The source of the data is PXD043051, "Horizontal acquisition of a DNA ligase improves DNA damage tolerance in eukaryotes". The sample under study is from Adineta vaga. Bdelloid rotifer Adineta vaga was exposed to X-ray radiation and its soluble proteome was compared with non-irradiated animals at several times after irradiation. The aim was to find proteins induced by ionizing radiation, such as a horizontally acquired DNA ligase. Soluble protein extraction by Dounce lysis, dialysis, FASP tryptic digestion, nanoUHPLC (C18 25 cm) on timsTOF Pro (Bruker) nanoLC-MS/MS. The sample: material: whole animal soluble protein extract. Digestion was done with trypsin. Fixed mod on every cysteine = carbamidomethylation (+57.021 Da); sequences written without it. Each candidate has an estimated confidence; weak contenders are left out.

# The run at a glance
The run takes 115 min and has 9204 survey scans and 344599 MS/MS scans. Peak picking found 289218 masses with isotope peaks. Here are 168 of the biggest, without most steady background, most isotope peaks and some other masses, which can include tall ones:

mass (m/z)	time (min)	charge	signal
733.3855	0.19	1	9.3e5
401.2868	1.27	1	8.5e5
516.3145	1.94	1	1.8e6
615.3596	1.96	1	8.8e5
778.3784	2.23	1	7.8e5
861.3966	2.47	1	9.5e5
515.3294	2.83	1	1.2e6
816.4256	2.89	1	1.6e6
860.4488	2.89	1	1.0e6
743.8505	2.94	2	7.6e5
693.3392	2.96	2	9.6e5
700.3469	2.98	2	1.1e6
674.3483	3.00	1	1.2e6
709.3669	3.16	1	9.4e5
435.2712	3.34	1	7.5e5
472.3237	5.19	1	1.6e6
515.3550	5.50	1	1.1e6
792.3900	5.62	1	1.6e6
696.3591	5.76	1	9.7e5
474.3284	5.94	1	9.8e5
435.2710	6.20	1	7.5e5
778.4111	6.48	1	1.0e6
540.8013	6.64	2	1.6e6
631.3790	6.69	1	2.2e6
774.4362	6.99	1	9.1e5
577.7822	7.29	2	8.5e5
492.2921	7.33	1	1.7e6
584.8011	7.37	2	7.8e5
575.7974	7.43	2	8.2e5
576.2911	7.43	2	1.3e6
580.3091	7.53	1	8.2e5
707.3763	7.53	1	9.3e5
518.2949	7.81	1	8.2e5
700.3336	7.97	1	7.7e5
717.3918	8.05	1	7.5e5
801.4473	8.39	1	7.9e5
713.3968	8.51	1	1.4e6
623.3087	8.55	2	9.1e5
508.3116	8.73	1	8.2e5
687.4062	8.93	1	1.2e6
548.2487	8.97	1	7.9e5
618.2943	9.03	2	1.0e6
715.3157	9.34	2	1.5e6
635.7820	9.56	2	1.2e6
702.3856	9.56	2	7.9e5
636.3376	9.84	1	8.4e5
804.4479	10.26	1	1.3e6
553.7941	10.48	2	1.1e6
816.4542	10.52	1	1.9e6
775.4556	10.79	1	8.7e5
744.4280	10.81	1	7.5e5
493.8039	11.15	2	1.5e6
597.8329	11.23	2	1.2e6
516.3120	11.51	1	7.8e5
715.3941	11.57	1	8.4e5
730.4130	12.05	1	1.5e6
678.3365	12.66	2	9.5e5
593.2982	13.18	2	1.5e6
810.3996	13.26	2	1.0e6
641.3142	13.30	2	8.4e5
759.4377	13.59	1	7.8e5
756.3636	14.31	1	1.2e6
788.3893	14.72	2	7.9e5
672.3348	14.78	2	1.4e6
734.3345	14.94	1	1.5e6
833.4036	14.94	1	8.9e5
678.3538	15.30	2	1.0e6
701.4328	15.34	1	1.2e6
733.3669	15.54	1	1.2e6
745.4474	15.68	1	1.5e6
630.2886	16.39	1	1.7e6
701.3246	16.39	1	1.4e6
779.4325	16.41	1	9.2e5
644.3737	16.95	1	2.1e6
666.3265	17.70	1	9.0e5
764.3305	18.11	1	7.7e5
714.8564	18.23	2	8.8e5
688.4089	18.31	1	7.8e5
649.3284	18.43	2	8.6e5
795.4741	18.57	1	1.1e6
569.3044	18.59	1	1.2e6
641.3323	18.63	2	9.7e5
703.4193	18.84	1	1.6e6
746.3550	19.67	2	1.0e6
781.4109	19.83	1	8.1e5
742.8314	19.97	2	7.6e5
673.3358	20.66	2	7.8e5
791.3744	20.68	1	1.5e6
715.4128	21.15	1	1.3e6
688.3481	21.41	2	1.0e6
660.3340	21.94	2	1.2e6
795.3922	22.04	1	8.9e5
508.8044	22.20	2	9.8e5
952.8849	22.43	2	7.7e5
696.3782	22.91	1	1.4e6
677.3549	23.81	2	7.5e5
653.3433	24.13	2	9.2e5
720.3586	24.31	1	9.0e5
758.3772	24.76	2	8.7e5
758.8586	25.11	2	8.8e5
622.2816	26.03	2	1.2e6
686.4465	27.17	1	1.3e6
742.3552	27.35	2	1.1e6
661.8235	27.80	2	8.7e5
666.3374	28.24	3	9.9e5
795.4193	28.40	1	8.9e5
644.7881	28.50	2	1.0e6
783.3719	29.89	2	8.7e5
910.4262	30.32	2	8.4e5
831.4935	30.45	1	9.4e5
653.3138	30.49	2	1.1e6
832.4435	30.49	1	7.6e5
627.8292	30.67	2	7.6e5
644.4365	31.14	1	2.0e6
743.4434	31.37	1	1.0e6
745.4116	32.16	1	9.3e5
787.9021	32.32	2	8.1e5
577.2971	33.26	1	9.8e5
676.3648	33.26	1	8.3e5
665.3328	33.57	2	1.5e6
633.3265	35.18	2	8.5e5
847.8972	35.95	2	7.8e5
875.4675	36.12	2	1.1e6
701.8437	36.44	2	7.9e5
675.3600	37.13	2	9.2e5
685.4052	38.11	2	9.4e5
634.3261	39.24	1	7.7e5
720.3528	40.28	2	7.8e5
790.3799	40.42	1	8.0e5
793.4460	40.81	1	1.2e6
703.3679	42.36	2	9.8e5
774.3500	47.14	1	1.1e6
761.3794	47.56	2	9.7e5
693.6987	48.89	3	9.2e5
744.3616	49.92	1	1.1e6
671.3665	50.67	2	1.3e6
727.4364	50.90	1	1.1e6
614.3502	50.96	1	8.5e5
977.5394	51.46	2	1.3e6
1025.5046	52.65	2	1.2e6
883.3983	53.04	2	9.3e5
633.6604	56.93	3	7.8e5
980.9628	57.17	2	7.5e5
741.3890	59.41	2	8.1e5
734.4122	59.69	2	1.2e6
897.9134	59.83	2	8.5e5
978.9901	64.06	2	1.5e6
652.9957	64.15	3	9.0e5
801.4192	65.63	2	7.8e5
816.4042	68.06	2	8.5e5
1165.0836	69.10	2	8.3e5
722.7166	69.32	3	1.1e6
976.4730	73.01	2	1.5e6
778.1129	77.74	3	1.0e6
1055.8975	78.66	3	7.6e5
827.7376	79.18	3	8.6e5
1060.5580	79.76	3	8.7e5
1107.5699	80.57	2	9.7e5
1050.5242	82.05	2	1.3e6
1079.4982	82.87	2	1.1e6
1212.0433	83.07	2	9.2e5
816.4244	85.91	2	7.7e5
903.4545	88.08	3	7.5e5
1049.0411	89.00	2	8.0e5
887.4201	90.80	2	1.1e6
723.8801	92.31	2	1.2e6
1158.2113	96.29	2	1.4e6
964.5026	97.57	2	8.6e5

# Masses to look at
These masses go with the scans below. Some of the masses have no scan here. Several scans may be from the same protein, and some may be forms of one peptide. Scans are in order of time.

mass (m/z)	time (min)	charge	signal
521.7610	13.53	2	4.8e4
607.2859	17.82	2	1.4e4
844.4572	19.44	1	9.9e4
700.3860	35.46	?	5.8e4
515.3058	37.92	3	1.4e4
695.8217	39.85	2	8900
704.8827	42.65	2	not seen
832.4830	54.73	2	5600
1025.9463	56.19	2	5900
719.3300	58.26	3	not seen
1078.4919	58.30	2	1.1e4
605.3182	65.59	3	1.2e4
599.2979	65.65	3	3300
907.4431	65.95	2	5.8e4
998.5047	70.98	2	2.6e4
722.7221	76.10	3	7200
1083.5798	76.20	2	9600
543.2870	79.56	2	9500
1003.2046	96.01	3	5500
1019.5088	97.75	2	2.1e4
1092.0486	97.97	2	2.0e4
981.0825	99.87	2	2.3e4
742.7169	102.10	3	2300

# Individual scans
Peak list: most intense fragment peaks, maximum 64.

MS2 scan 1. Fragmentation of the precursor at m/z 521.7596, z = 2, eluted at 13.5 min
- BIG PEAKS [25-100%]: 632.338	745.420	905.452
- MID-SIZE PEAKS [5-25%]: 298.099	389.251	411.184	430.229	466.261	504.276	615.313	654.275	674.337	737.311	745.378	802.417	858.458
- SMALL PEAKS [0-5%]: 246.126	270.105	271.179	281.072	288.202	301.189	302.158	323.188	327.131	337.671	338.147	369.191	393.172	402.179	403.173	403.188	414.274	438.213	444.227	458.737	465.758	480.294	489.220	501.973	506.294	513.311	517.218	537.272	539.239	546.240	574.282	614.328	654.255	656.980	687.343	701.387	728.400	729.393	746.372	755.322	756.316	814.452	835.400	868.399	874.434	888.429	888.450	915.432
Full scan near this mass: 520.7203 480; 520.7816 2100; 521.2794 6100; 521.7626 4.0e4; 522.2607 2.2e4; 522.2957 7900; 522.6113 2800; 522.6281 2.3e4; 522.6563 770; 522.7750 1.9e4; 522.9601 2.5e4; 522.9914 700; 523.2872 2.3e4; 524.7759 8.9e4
Proposed peptide: HCLQDTLR
Confidence in the match: 0.99
Labelled peaks: 905.452 is y7, 745.420 is y6, 632.338 is y5, 389.251 is y3, 504.276 is y4, 298.099 is b2, 615.313 is y5-NH3, 411.184 is b3, 654.275 is b5, 737.311 is b6-H2O, 888.429 is y7-NH3, 614.328 is y5-H2O, 755.322 is b6, 271.179 is y2-NH3, 270.105 is a2, 539.239 is b4, 444.227 is y7-H2O++, 393.172 is b3-H2O, 868.399 is b7, 728.400 is y6-NH3, 288.202 is y2, 402.179 is int CLQ

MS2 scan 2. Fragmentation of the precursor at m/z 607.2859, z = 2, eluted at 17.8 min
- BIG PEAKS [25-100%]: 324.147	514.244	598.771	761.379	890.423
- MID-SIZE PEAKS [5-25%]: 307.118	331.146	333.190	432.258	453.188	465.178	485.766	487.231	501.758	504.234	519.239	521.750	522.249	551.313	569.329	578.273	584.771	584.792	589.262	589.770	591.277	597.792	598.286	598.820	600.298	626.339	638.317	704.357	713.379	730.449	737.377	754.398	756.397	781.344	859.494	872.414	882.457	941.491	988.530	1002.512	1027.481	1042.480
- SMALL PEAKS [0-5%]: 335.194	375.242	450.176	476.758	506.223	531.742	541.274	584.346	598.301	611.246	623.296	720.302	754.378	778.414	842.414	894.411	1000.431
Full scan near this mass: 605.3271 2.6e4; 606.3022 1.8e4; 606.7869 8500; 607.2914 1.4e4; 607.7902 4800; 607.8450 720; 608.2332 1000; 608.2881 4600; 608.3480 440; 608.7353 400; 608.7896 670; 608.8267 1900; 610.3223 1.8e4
Proposed peptide: WHEGLEEASR
Confidence in the match: 0.99
Labelled peaks: 514.244 is y9++, 890.423 is y8, 598.771 is p-NH3++, 761.379 is y7, 324.147 is b2, 453.188 is b3, 1027.481 is y9, 704.357 is y6, 872.414 is y8-H2O, 598.286 is p-H2O++, 591.277 is y5, 333.190 is y3, 623.296 is b5

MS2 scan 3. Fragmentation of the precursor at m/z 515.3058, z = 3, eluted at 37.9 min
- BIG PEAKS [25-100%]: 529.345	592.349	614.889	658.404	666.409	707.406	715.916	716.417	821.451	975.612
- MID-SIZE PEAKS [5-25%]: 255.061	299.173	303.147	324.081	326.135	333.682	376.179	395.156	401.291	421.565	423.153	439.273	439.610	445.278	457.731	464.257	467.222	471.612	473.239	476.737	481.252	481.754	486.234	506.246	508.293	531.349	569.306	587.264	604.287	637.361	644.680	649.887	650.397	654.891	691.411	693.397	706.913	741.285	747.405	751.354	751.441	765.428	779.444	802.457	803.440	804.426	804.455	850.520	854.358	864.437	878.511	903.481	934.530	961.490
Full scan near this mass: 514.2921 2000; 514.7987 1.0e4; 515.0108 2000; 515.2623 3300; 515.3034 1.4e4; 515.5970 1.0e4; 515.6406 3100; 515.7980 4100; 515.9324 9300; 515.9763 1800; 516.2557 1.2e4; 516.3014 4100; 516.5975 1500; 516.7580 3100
Proposed peptide: IDSPRPLVHQLIR
Confidence in the match: 0.99
Labelled peaks: 716.417 is y12++ M+1, 715.916 is y12++, 658.404 is y11++, 529.345 is y4, 666.409 is y5, 614.889 is y10++, 707.406 is y12-NH3++, 975.612 is y8, 878.511 is b8, 779.444 is b7, 401.291 is y3, 569.306 is b5, 439.610 is y11+++ M+1, 850.520 is a8, 439.273 is y11+++, 508.293 is b9++, 649.887 is y11-NH3++, 706.913 is y12-H2O++, 333.682 is b6++

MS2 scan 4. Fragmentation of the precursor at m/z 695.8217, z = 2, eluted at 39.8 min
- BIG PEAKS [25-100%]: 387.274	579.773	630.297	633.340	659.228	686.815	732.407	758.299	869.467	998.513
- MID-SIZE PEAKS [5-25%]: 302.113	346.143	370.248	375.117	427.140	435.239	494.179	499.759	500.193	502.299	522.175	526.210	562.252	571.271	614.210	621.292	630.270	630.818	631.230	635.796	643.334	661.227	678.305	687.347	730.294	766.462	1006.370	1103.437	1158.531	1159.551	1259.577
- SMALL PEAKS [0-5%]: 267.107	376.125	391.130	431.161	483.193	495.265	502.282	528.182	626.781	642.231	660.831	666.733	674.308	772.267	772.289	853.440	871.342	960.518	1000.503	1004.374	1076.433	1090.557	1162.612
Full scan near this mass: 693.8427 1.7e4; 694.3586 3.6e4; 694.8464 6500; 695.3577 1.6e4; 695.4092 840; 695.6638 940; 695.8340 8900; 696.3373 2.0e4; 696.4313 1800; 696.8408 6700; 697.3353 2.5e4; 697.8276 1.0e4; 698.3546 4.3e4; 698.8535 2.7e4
Proposed peptide: MTCEHVMDVLR
Confidence in the match: 0.99
Labelled peaks: 732.407 is y6, 633.340 is y5, 869.467 is y7, 579.773 is y9++, 630.297 is y10++, 659.228 is b5, 686.815 is p-H2O++, 998.513 is y8, 387.274 is y3, 758.299 is b6, 427.140 is int CEH, 435.239 is y7++, 631.230 is a5, 502.299 is y4, 1158.531 is y9, 499.759 is y8++, 526.210 is int CEHV, 621.292 is y10-H2O++, 1259.577 is y10, 1103.437 is b9, 346.143 is int VMD, 375.117 is b3-H2O, 522.175 is b4, 370.248 is y3-NH3, 1004.374 is b8, 267.107 is int EH, 391.130 is int TCE

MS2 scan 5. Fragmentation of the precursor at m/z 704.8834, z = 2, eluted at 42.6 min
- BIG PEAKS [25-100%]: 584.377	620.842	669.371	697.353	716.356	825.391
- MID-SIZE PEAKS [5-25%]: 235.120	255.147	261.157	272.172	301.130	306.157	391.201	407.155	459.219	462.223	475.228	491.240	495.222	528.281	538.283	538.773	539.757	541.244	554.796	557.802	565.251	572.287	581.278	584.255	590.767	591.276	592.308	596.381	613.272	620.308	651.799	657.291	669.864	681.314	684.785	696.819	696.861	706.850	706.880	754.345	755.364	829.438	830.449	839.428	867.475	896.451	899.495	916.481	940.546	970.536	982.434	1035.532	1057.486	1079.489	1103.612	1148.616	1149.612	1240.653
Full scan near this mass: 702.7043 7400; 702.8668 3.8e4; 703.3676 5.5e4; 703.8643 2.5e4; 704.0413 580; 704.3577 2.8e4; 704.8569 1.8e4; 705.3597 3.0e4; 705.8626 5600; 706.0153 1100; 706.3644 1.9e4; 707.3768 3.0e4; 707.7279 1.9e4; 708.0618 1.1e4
Proposed peptide: APHYDQLPLINK
Confidence in the match: 0.99
Labelled peaks: 620.842 is y10++, 825.391 is b7, 584.377 is y5, 669.371 is y11++, 1103.612 is y9, 1149.612 is b10 M+1, 1148.616 is b10, 940.546 is y8, 1240.653 is y10, 306.157 is b3, 1035.532 is b9, 584.255 is b5, 407.155 is int YDQ, 261.157 is y2

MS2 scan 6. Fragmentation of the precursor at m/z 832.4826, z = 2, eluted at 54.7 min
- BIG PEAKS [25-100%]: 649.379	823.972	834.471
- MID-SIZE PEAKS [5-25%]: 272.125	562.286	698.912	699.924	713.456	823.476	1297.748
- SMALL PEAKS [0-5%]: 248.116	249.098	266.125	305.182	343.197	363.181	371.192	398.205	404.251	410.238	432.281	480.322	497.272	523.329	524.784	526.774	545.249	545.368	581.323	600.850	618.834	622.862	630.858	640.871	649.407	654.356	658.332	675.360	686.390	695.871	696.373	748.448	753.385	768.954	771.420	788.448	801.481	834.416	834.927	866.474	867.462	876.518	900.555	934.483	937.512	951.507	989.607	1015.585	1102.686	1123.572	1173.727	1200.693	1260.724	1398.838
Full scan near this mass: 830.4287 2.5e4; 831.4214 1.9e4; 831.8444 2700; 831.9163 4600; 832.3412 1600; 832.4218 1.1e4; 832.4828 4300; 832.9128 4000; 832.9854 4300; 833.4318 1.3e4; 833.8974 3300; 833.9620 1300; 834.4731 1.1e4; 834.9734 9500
Proposed peptide: QHPQALIYPLVVASK
Confidence in the match: 0.99
Labelled peaks: 823.972 is p-NH3++, 823.476 is p-H2O++, 699.924 is y13++, 713.456 is y7, 876.518 is y8, 771.420 is b7-NH3, 934.483 is b8-NH3, 249.098 is b2-NH3, 951.507 is b8, 989.607 is y9, 675.360 is b6, 248.116 is b2-H2O, 404.251 is y4, 686.390 is int PQALIY, 630.858 is b11++, 545.249 is b5-NH3, 266.125 is b2, 1398.838 is y13, 363.181 is b3, 305.182 is y3, 1173.727 is y11, 523.329 is int PQALI, 581.323 is b10++, 410.238 is int PQAL, 524.784 is b9++, 788.448 is b7, 658.332 is b6-NH3, 480.322 is int PLVVA, 1102.686 is y10, 1260.724 is b11

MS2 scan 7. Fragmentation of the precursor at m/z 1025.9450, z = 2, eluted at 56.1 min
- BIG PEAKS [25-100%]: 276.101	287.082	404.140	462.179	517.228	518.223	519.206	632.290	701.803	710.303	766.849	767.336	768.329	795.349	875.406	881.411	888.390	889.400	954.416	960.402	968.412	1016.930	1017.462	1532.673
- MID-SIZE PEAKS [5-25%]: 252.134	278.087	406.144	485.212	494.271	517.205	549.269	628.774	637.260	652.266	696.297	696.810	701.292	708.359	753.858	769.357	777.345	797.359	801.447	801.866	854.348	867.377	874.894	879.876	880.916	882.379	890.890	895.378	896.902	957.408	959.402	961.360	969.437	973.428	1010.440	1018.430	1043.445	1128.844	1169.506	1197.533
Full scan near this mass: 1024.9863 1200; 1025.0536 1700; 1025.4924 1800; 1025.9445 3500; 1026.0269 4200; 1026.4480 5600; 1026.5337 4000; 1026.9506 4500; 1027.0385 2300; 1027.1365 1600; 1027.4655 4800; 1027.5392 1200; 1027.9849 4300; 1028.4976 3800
Proposed peptide: QATSHENLCQSYIGWCP
Confidence in the match: 0.99
Labelled peaks: 968.412 is b16++, 881.411 is b8, 519.206 is y4, 768.329 is b7, 276.101 is y2, 632.290 is y5, 404.140 is int GWC, 795.349 is y6, 766.849 is b13++, 710.303 is b12++, 888.390 is b15++, 1532.673 is b13, 462.179 is y3, 1016.930 is p-H2O++, 959.402 is b16-H2O++, 628.774 is b11++, 637.260 is b6-NH3, 701.292 is b12-H2O++, 882.379 is y7, 1169.506 is b10, 1010.440 is y8, 879.876 is b15-NH3++, 517.205 is int ENLC

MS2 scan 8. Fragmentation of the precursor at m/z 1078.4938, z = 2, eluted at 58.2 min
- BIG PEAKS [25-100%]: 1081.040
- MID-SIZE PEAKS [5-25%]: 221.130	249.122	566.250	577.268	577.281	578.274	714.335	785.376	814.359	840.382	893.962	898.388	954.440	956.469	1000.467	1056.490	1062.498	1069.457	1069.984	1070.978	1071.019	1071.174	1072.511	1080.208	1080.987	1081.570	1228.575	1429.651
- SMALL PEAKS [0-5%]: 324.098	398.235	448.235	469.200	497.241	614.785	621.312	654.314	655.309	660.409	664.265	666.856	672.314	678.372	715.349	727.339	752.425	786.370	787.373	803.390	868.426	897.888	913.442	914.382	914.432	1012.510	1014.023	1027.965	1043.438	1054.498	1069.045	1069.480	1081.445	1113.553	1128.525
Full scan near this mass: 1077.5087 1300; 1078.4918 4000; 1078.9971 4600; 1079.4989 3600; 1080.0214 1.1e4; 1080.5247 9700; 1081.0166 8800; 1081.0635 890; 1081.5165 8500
Proposed peptide: TFLDSYSNDLSQAHECIR
Confidence in the match: 0.99
Labelled peaks: 714.335 is y5, 1069.984 is p-NH3++, 840.382 is y14++, 1000.467 is y8, 785.376 is y6, 577.281 is y4, 954.440 is y16++, 249.122 is b2, 1429.651 is y12, 1228.575 is y10, 814.359 is b7, 221.130 is a2, 898.388 is y15++ M+1, 1069.480 is p-H2O++, 448.235 is y3, 1027.965 is y17++, 786.370 is a7, 614.785 is y10++, 897.888 is y15++, 913.442 is y7, 1043.438 is b9, 727.339 is b6, 1113.553 is y9

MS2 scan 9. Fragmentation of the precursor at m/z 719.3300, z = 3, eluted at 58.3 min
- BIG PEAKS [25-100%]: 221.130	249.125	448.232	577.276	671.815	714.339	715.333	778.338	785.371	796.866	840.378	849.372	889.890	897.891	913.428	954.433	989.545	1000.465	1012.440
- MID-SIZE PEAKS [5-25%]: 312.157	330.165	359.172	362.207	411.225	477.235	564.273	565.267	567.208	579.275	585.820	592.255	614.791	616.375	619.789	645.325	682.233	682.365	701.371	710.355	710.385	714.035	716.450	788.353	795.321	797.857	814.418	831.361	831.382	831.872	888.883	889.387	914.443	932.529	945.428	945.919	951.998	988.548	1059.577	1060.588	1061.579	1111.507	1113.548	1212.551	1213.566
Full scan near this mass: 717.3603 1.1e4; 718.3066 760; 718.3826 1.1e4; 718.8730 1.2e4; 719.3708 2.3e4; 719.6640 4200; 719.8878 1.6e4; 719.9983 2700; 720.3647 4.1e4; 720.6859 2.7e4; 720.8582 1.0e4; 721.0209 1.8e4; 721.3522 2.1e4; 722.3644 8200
The same neutral mass as scan 8, in a different charge state and at about the same time. Recurring here: scan 8's y6, y7, y8, y9, y10++, y14++, y15++ and y16++.
Proposed peptide: TFLDSYSNDLSQAHECIR
Confidence in the match: 0.99
Labelled peaks: 715.333 is y12++, 954.433 is y16++, 714.339 is y5, 897.891 is y15++, 221.130 is a2, 840.378 is y14++, 1000.465 is y8, 796.866 is y13++, 785.371 is y6, 448.232 is y3, 577.276 is y4, 249.125 is b2, 671.815 is y11++, 913.428 is y7, 889.890 is y15-NH3++ M+1, 477.235 is b4, 945.919 is y16-NH3++, 1113.548 is y9, 889.387 is y15-NH3++, 614.791 is y10++, 362.207 is b3, 831.872 is y14-NH3++, 888.883 is y15-H2O++, 788.353 is y13-NH3++, 831.361 is y14-H2O++, 564.273 is b5, 945.428 is y16-H2O++

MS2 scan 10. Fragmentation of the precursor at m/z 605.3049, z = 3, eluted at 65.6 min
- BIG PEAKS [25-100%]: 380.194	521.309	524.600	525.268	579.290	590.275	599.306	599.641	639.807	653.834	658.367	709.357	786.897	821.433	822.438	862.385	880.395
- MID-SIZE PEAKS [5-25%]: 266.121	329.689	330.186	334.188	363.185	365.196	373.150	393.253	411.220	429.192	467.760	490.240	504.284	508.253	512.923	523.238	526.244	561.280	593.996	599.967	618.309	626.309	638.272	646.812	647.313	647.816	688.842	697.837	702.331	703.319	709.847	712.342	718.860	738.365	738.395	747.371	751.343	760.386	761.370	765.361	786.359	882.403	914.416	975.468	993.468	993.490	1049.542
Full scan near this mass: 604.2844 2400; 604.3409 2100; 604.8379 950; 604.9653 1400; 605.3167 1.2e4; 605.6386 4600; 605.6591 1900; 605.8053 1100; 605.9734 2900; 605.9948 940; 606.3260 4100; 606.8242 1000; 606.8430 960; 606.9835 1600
Proposed peptide: ELHQAWDLYHQVFK
Confidence in the match: 0.99
Labelled peaks: 658.367 is y5, 524.600 is y12+++, 599.641 is p-H2O+++ M+1, 880.395 is b7, 599.306 is p-H2O+++, 653.834 is y10++, 822.438 is y6 M+1, 821.433 is y6, 521.309 is y4, 579.290 is b5, 862.385 is b7-H2O, 380.194 is b3, 525.268 is y8++, 709.357 is y11-NH3++, 467.760 is y7++, 508.253 is b4, 490.240 is b4-H2O, 329.689 is y5++, 561.280 is b5-H2O, 618.309 is y9++, 993.490 is b8, 702.331 is b11-H2O++, 393.253 is y3, 1049.542 is y8, 504.284 is y4-NH3, 975.468 is b8-H2O, 647.816 is b10++ M+1, 647.313 is b10++, 429.192 is int YHQ, 365.196 is int HQV, 373.150 is int AWD, 411.220 is y6++, 765.361 is b6

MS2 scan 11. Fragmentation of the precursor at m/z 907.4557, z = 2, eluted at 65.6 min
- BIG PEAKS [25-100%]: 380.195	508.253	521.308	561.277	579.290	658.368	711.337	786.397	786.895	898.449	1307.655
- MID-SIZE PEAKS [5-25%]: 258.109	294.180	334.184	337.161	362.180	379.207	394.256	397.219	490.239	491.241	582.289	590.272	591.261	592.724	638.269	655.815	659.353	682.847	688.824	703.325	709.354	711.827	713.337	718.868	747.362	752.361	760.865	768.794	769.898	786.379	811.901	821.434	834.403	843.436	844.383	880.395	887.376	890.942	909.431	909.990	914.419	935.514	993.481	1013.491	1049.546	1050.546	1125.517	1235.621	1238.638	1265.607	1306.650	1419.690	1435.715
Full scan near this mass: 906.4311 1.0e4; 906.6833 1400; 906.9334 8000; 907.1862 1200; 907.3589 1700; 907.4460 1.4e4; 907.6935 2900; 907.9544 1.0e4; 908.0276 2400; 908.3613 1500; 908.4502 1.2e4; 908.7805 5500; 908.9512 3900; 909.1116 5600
The same neutral mass as scan 10, at another charge and at about the same time. Shared peaks include scan 10's b4, b5, b7, b8, y4, y5, y6 and y8.
Proposed peptide: ELHQAWDLYHQVFK
Confidence in the match: 0.99
Labelled peaks: 898.449 is p-H2O++, 786.895 is y12++ M+1, 380.195 is b3, 508.253 is b4, 786.397 is y12++, 579.290 is b5, 658.368 is y5, 711.337 is b11++, 521.308 is y4, 1307.655 is y10 M+1, 561.277 is b5-H2O, 821.434 is y6, 760.865 is b12++, 880.395 is b7, 1235.621 is y9, 834.403 is b13++, 1306.650 is y10, 1050.546 is y8 M+1, 1049.546 is y8, 709.354 is y11-NH3++, 362.180 is b3-H2O, 294.180 is y2, 993.481 is b8, 747.362 is b6-H2O, 752.361 is b12-NH3++, 379.207 is int LHQ, 337.161 is int HQA, 490.239 is b4-H2O

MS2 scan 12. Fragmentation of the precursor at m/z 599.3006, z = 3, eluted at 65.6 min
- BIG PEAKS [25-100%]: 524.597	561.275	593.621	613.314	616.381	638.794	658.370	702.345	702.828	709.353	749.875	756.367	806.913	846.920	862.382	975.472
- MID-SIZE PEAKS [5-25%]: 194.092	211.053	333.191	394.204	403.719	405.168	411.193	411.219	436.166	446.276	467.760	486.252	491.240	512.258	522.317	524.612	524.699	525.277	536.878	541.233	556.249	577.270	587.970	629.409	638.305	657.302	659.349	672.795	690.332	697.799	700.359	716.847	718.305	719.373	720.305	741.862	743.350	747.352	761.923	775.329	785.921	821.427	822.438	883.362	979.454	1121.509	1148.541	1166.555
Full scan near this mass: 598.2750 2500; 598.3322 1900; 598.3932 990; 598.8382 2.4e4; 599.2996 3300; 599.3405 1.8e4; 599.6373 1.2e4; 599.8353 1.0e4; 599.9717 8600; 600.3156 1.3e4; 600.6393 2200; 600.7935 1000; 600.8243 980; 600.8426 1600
Proposed peptide: none found

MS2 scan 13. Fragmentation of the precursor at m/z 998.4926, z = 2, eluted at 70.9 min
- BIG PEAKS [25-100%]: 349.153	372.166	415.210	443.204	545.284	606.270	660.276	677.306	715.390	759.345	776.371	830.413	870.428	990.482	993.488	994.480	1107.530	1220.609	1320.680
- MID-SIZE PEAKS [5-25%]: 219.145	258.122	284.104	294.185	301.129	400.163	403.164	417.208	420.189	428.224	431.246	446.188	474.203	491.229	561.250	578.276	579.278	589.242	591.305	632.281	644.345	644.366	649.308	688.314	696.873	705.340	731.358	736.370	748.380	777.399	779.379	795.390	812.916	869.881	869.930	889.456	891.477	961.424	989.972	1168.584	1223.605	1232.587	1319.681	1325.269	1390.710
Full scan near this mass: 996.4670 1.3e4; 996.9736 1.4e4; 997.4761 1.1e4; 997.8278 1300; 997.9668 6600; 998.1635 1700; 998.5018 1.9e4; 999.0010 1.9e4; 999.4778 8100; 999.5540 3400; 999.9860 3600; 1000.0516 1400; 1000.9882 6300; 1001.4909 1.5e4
Proposed peptide: AWNAYAVLNYDAVNHFK
Confidence in the match: 0.99
Labelled peaks: 606.270 is b5, 372.166 is b3, 1220.609 is y10, 677.306 is b6, 776.371 is b7, 1107.530 is y9, 443.204 is b4, 660.276 is b6-NH3, 830.413 is y7, 349.153 is int NAY, 545.284 is y4, 759.345 is b7-NH3, 415.210 is a4, 993.488 is y8, 990.482 is p-NH3++ M+1, 715.390 is y6, 748.380 is a7, 258.122 is b2, 1390.710 is y12, 589.242 is b5-NH3, 578.276 is a5, 649.308 is a6, 812.916 is y14++, 420.189 is int NAYA, 644.345 is y5, 431.246 is y3, 301.129 is int WN, 989.972 is p-NH3++, 869.930 is y15++, 889.456 is b8, 294.185 is y2, 1319.681 is y11, 777.399 is y13++

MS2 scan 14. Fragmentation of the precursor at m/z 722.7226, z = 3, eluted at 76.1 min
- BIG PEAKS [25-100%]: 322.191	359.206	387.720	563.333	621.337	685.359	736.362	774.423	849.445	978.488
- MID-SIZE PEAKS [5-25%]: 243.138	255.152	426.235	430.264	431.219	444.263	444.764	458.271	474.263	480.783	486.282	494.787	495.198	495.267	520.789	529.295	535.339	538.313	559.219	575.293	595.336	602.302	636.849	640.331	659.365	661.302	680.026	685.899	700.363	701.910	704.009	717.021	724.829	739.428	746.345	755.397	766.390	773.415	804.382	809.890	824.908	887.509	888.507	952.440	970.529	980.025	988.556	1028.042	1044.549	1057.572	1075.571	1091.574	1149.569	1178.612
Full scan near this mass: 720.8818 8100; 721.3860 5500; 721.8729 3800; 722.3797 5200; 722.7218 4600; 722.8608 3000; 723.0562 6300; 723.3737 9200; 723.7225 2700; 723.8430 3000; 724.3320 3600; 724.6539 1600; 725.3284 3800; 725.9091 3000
Proposed peptide: IHAQLPNITSLELDYVSPR
Confidence in the match: 0.99
Labelled peaks: 563.333 is b5, 736.362 is y6, 774.423 is b7, 849.445 is y7, 621.337 is y5, 978.488 is y8, 359.206 is y3, 322.191 is b3, 387.720 is b7++, 444.764 is b8++ M+1, 444.263 is b8++, 458.271 is y4, 535.339 is a5, 1057.572 is b10-H2O, 888.507 is b8 M+1, 887.509 is b8, 659.365 is b12++, 970.529 is b9-H2O, 1178.612 is y10, 1091.574 is y9, 494.787 is b9++, 426.235 is int PNIT, 529.295 is b10-H2O++, 640.331 is y11++, 988.556 is b9, 773.415 is b14++, 1075.571 is b10

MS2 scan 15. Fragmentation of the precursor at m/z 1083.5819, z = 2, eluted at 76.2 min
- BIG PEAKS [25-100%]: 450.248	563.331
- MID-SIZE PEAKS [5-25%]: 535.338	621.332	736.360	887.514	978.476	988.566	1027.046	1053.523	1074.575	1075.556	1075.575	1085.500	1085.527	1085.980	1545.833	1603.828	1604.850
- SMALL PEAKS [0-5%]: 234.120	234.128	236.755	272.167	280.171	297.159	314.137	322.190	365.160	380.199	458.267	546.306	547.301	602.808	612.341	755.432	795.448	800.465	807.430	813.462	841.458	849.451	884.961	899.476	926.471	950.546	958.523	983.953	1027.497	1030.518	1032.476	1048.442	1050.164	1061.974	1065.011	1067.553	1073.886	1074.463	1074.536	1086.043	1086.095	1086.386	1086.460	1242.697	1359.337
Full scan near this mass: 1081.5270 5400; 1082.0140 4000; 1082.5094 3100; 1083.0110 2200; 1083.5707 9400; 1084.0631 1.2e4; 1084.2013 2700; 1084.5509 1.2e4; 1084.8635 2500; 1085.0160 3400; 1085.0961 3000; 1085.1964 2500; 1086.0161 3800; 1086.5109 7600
Same neutral mass as scan 14, at another charge and at about the same time. The peaks in common include scan 14's b8, b9, b10, y4, y5, y6, y7 and y8.
Proposed peptide: IHAQLPNITSLELDYVSPR
Confidence in the match: 0.99
Labelled peaks: 563.331 is b5, 450.248 is b4, 1075.575 is b10, 1027.046 is y18++, 535.338 is a5, 621.332 is y5, 887.514 is b8, 1074.575 is p-H2O++, 1603.828 is y14, 1545.833 is b14, 736.360 is y6, 988.566 is b9, 978.476 is y8, 1074.536 is y9-NH3, 322.190 is b3, 546.306 is b5-NH3, 849.451 is y7, 958.523 is y17++, 272.167 is y2, 458.267 is y4

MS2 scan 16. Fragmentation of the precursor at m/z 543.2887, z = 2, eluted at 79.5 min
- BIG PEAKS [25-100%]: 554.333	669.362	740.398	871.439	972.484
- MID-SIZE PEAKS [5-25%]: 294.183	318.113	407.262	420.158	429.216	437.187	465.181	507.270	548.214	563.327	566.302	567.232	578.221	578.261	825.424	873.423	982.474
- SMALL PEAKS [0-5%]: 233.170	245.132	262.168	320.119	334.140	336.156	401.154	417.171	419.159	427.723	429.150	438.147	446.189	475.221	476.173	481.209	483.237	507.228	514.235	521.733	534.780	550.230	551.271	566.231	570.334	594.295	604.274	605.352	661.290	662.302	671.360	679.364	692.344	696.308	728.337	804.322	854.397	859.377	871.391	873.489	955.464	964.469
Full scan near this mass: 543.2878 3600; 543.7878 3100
Proposed peptide: LTMADFIFK
Confidence in the match: 0.99
Labelled peaks: 871.439 is y7, 740.398 is y6, 972.484 is y8, 669.362 is y5, 554.333 is y4, 407.262 is y3, 318.113 is int MAD, 465.181 is int MADF, 294.183 is y2, 419.159 is int TMAD, 334.140 is int ADF, 534.780 is p-NH3++, 514.235 is b5-H2O, 955.464 is y8-NH3

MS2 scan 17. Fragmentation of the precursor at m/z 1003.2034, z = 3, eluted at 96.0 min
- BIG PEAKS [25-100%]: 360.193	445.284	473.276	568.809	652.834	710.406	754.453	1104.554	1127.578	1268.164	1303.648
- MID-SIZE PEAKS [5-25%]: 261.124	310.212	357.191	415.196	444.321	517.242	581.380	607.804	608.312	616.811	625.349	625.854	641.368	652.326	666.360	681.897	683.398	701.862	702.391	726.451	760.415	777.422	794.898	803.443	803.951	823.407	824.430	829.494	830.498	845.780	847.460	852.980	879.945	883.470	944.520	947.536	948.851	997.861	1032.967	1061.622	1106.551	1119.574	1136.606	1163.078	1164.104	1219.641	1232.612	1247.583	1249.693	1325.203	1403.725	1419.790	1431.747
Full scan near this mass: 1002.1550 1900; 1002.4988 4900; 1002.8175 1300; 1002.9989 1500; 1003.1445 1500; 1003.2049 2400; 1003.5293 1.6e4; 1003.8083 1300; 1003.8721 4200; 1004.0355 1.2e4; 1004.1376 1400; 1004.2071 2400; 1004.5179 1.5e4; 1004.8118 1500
Proposed peptide: YPVIPLAPNNGLLGWVAQCDTFHALIK
Confidence in the match: 0.75
Alternatives: PYVIPLAPNNGLLGWVAQCDTFHALIK 0.25
These differ by one swap of neighbours.
Labelled peaks (best match): 1268.164 is y23++, 473.276 is b4, 360.193 is b3, 754.453 is b7, 1303.648 is y11, 445.284 is a4, 1127.578 is y20++, 1104.554 is y9, 652.326 is y11++, 1232.612 is y10, 823.407 is y14++, 444.321 is y4, 581.380 is y5, 1136.606 is b11, 1249.693 is b12, 310.212 is int PVI, 879.945 is y15++, 701.862 is y12++, 794.898 is y13++, 948.851 is y26+++, 616.811 is y10++, 726.451 is a7, 947.536 is b9-H2O, 1419.790 is b14, 1119.574 is b11-NH3, 829.494 is y7, 357.191 is int LGW, 944.520 is y8, 1219.641 is y22++, 883.470 is y24+++, 607.804 is y10-H2O++, 261.124 is b2

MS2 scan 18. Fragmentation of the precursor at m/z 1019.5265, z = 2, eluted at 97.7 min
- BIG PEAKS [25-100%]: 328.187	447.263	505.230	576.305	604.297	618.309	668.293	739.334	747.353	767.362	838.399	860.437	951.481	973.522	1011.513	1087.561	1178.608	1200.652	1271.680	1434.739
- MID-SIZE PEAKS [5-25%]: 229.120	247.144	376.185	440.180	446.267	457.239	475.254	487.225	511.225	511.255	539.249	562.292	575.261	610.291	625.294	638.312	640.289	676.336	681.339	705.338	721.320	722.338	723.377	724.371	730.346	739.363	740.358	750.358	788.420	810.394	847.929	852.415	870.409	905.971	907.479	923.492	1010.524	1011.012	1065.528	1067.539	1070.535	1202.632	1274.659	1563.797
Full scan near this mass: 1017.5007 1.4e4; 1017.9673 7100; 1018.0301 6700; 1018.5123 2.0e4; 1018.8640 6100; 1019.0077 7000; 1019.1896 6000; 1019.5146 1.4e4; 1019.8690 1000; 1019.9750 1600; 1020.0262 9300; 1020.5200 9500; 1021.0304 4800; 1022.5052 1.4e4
Proposed peptide: VEVFEYALNLLEGDDLAK
Confidence in the match: 0.99
Labelled peaks: 618.309 is y6, 860.437 is y8, 1087.561 is y10, 747.353 is y7, 604.297 is b5, 838.399 is b7, 767.362 is b6, 1200.652 is y11, 1271.680 is y12, 328.187 is b3, 505.230 is int EVFE, 973.522 is y9, 447.263 is a4, 951.481 is b8, 1434.739 is y13, 1178.608 is b10, 576.305 is a5, 1011.513 is p-NH3++ M+1, 376.185 is int EVF, 1065.528 is b9, 229.120 is b2, 440.180 is int FEY, 1011.012 is p-NH3++, 739.363 is a6, 1070.535 is y10-NH3, 539.249 is int VFEY, 247.144 is int VF, 923.492 is a8, 1563.797 is y14, 1274.659 is b11-NH3, 446.267 is y4, 475.254 is b4, 457.239 is b4-H2O, 1010.524 is p-H2O++

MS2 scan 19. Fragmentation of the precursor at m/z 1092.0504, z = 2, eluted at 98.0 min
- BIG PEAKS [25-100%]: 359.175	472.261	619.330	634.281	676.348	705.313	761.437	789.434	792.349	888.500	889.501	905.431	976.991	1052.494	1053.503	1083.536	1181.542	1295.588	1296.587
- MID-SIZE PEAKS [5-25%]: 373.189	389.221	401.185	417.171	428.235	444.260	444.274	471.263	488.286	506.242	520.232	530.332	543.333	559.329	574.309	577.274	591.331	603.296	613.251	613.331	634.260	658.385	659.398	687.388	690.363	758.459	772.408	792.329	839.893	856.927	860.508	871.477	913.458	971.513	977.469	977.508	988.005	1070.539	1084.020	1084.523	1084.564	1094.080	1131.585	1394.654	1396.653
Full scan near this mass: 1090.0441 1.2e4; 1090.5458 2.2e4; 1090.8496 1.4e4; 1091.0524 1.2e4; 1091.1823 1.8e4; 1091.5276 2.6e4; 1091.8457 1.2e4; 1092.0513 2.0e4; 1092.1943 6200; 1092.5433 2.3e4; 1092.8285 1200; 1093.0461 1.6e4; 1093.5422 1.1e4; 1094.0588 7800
Proposed peptide: VMQLFGLVNEFLSANDETR
Confidence in the match: 0.99
Labelled peaks: 792.349 is y7, 789.434 is b7, 619.330 is b5, 905.431 is y8, 359.175 is b3, 472.261 is b4, 676.348 is b6, 888.500 is b8, 1053.503 is y9 M+1, 976.991 is y17++, 761.437 is a7, 1083.536 is p-NH3++, 1052.494 is y9, 705.313 is y6, 634.281 is y5, 1295.588 is y11, 1181.542 is y10, 860.508 is a8, 1131.585 is b10, 1394.654 is y12, 871.477 is b8-NH3, 591.331 is a5, 520.232 is y4, 373.189 is int MQL, 389.221 is int QLF, 444.260 is a4, 772.408 is b7-NH3

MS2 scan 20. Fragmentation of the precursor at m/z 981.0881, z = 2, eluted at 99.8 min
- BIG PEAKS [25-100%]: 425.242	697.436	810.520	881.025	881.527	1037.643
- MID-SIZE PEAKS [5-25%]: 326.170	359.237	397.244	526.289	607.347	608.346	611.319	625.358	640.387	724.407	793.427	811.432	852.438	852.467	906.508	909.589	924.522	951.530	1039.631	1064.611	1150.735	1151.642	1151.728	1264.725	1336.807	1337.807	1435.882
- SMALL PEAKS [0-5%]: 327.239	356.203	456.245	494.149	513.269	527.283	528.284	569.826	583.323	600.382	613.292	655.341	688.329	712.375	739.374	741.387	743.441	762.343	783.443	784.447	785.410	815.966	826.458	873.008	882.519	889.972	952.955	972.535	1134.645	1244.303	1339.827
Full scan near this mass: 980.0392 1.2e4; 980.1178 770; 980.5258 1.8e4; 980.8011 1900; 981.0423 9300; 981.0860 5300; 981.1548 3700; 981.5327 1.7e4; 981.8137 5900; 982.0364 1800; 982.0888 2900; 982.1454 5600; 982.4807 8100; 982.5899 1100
Proposed peptide: TVPVEVWLQVLPQLIAR
Confidence in the match: 0.99
Labelled peaks: 697.436 is y6, 881.527 is y15++ M+1, 881.025 is y15++, 810.520 is y7, 1037.643 is y9, 425.242 is int VPVE, 909.589 is y8, 625.358 is b6, 793.427 is b7-H2O, 1150.735 is y10, 724.407 is int PVEVWL, 1151.642 is b10, 906.508 is b8-H2O, 526.289 is b5, 326.170 is int PVE, 1337.807 is y11 M+1, 607.347 is b6-H2O, 1336.807 is y11, 611.319 is int PVEVW, 397.244 is b4, 811.432 is b7, 924.522 is b8, 1264.725 is b11, 359.237 is y3, 1435.882 is y12, 528.284 is int EVWL, 783.443 is a7, 600.382 is y5

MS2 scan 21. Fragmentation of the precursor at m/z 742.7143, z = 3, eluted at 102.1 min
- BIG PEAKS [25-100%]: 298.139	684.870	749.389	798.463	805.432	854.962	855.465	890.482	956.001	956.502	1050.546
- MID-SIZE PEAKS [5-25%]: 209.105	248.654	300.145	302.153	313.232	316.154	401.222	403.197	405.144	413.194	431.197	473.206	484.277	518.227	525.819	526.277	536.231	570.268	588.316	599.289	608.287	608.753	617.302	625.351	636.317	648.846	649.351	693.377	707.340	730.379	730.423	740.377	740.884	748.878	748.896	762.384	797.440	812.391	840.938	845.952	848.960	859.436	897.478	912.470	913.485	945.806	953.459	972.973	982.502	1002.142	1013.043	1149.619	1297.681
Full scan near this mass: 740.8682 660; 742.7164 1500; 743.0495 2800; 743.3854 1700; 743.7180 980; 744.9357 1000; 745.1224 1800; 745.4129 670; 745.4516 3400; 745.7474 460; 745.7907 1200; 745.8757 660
Proposed peptide: DSLMAVLEAFVHDPLLNWR
Confidence in the match: 0.99
Labelled peaks: 805.432 is y13++, 956.502 is y16++ M+1, 890.482 is y15++, 798.463 is y6, 956.001 is y16++, 1050.546 is y8, 855.465 is y14++ M+1, 854.962 is y14++, 298.139 is b3-H2O, 649.351 is y10++ M+1, 913.485 is y7, 748.878 is y12++, 1149.619 is y9, 648.846 is y10++, 518.227 is b5, 730.379 is b7, 617.302 is b6, 316.154 is b3, 599.289 is b6-H2O, 740.884 is y12-NH3++ M+1, 859.436 is b8, 740.377 is y12-NH3++, 588.316 is y4, 302.153 is int MAV, 845.952 is y14-H2O++

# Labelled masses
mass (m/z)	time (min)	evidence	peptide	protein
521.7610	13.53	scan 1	HCLQDTLR	Serine/threonine-protein kinase TOR (A0A813WG73)
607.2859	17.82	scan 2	WHEGLEEASR	Serine/threonine-protein kinase TOR (A0A813WG73)
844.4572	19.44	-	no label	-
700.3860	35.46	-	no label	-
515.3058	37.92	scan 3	IDSPRPLVHQLIR	Serine/threonine-protein kinase TOR (A0A813WG73)
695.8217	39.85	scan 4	MTCEHVMDVLR	Serine/threonine-protein kinase TOR (A0A813WG73)
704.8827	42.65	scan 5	APHYDQLPLINK	Serine/threonine-protein kinase TOR (A0A813WG73)
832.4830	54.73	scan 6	QHPQALIYPLVVASK	Serine/threonine-protein kinase TOR (A0A813WG73)
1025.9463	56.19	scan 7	QATSHENLCQSYIGWCP	Serine/threonine-protein kinase TOR (A0A813WG73)
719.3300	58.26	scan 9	TFLDSYSNDLSQAHECIR	Serine/threonine-protein kinase TOR (A0A813WG73)
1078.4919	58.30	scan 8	TFLDSYSNDLSQAHECIR	Serine/threonine-protein kinase TOR (A0A813WG73)
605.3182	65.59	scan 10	ELHQAWDLYHQVFK	Serine/threonine-protein kinase TOR (A0A813WG73)
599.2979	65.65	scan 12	no label	-
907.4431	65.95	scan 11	ELHQAWDLYHQVFK	Serine/threonine-protein kinase TOR (A0A813WG73)
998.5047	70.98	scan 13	AWNAYAVLNYDAVNHFK	Serine/threonine-protein kinase TOR (A0A813WG73)
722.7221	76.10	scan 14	IHAQLPNITSLELDYVSPR	Serine/threonine-protein kinase TOR (A0A813WG73)
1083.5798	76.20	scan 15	IHAQLPNITSLELDYVSPR	Serine/threonine-protein kinase TOR (A0A813WG73)
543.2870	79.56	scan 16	LTMADFIFK	Serine/threonine-protein kinase TOR (A0A813WG73)
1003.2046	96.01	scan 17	YPVIPLAPNNGLLGWVAQCDTFHALIK (uncertain)	Serine/threonine-protein kinase TOR (A0A813WG73), if the peptide is right
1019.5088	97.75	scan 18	VEVFEYALNLLEGDDLAK	Serine/threonine-protein kinase TOR (A0A813WG73)
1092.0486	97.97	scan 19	VMQLFGLVNEFLSANDETR	Serine/threonine-protein kinase TOR (A0A813WG73)
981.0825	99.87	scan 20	TVPVEVWLQVLPQLIAR	Serine/threonine-protein kinase TOR (A0A813WG73)
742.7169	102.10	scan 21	DSLMAVLEAFVHDPLLNWR	Serine/threonine-protein kinase TOR (A0A813WG73)

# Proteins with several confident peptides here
- Scans 1, 2, 3, 4, 5, 6, 7, 8, 9, 10, 11, 13, 14, 15, 16, 18, 19, 20 and 21: 16 peptides of Serine/threonine-protein kinase TOR (EDS130_LOCUS7500, A0A813WG73, Adineta ricciae). These scans cover residues 1802-1810, 2104-2120, 2216-2223, 2247-2276, 2285-2299, 2345-2354, 2387-2404, 2414-2427, 2429-2447, 2517-2535, 2591-2620, 2717-2727, 2731-2749 and 2856-2872 of its 2874 residues. Scan 17 may belong here too.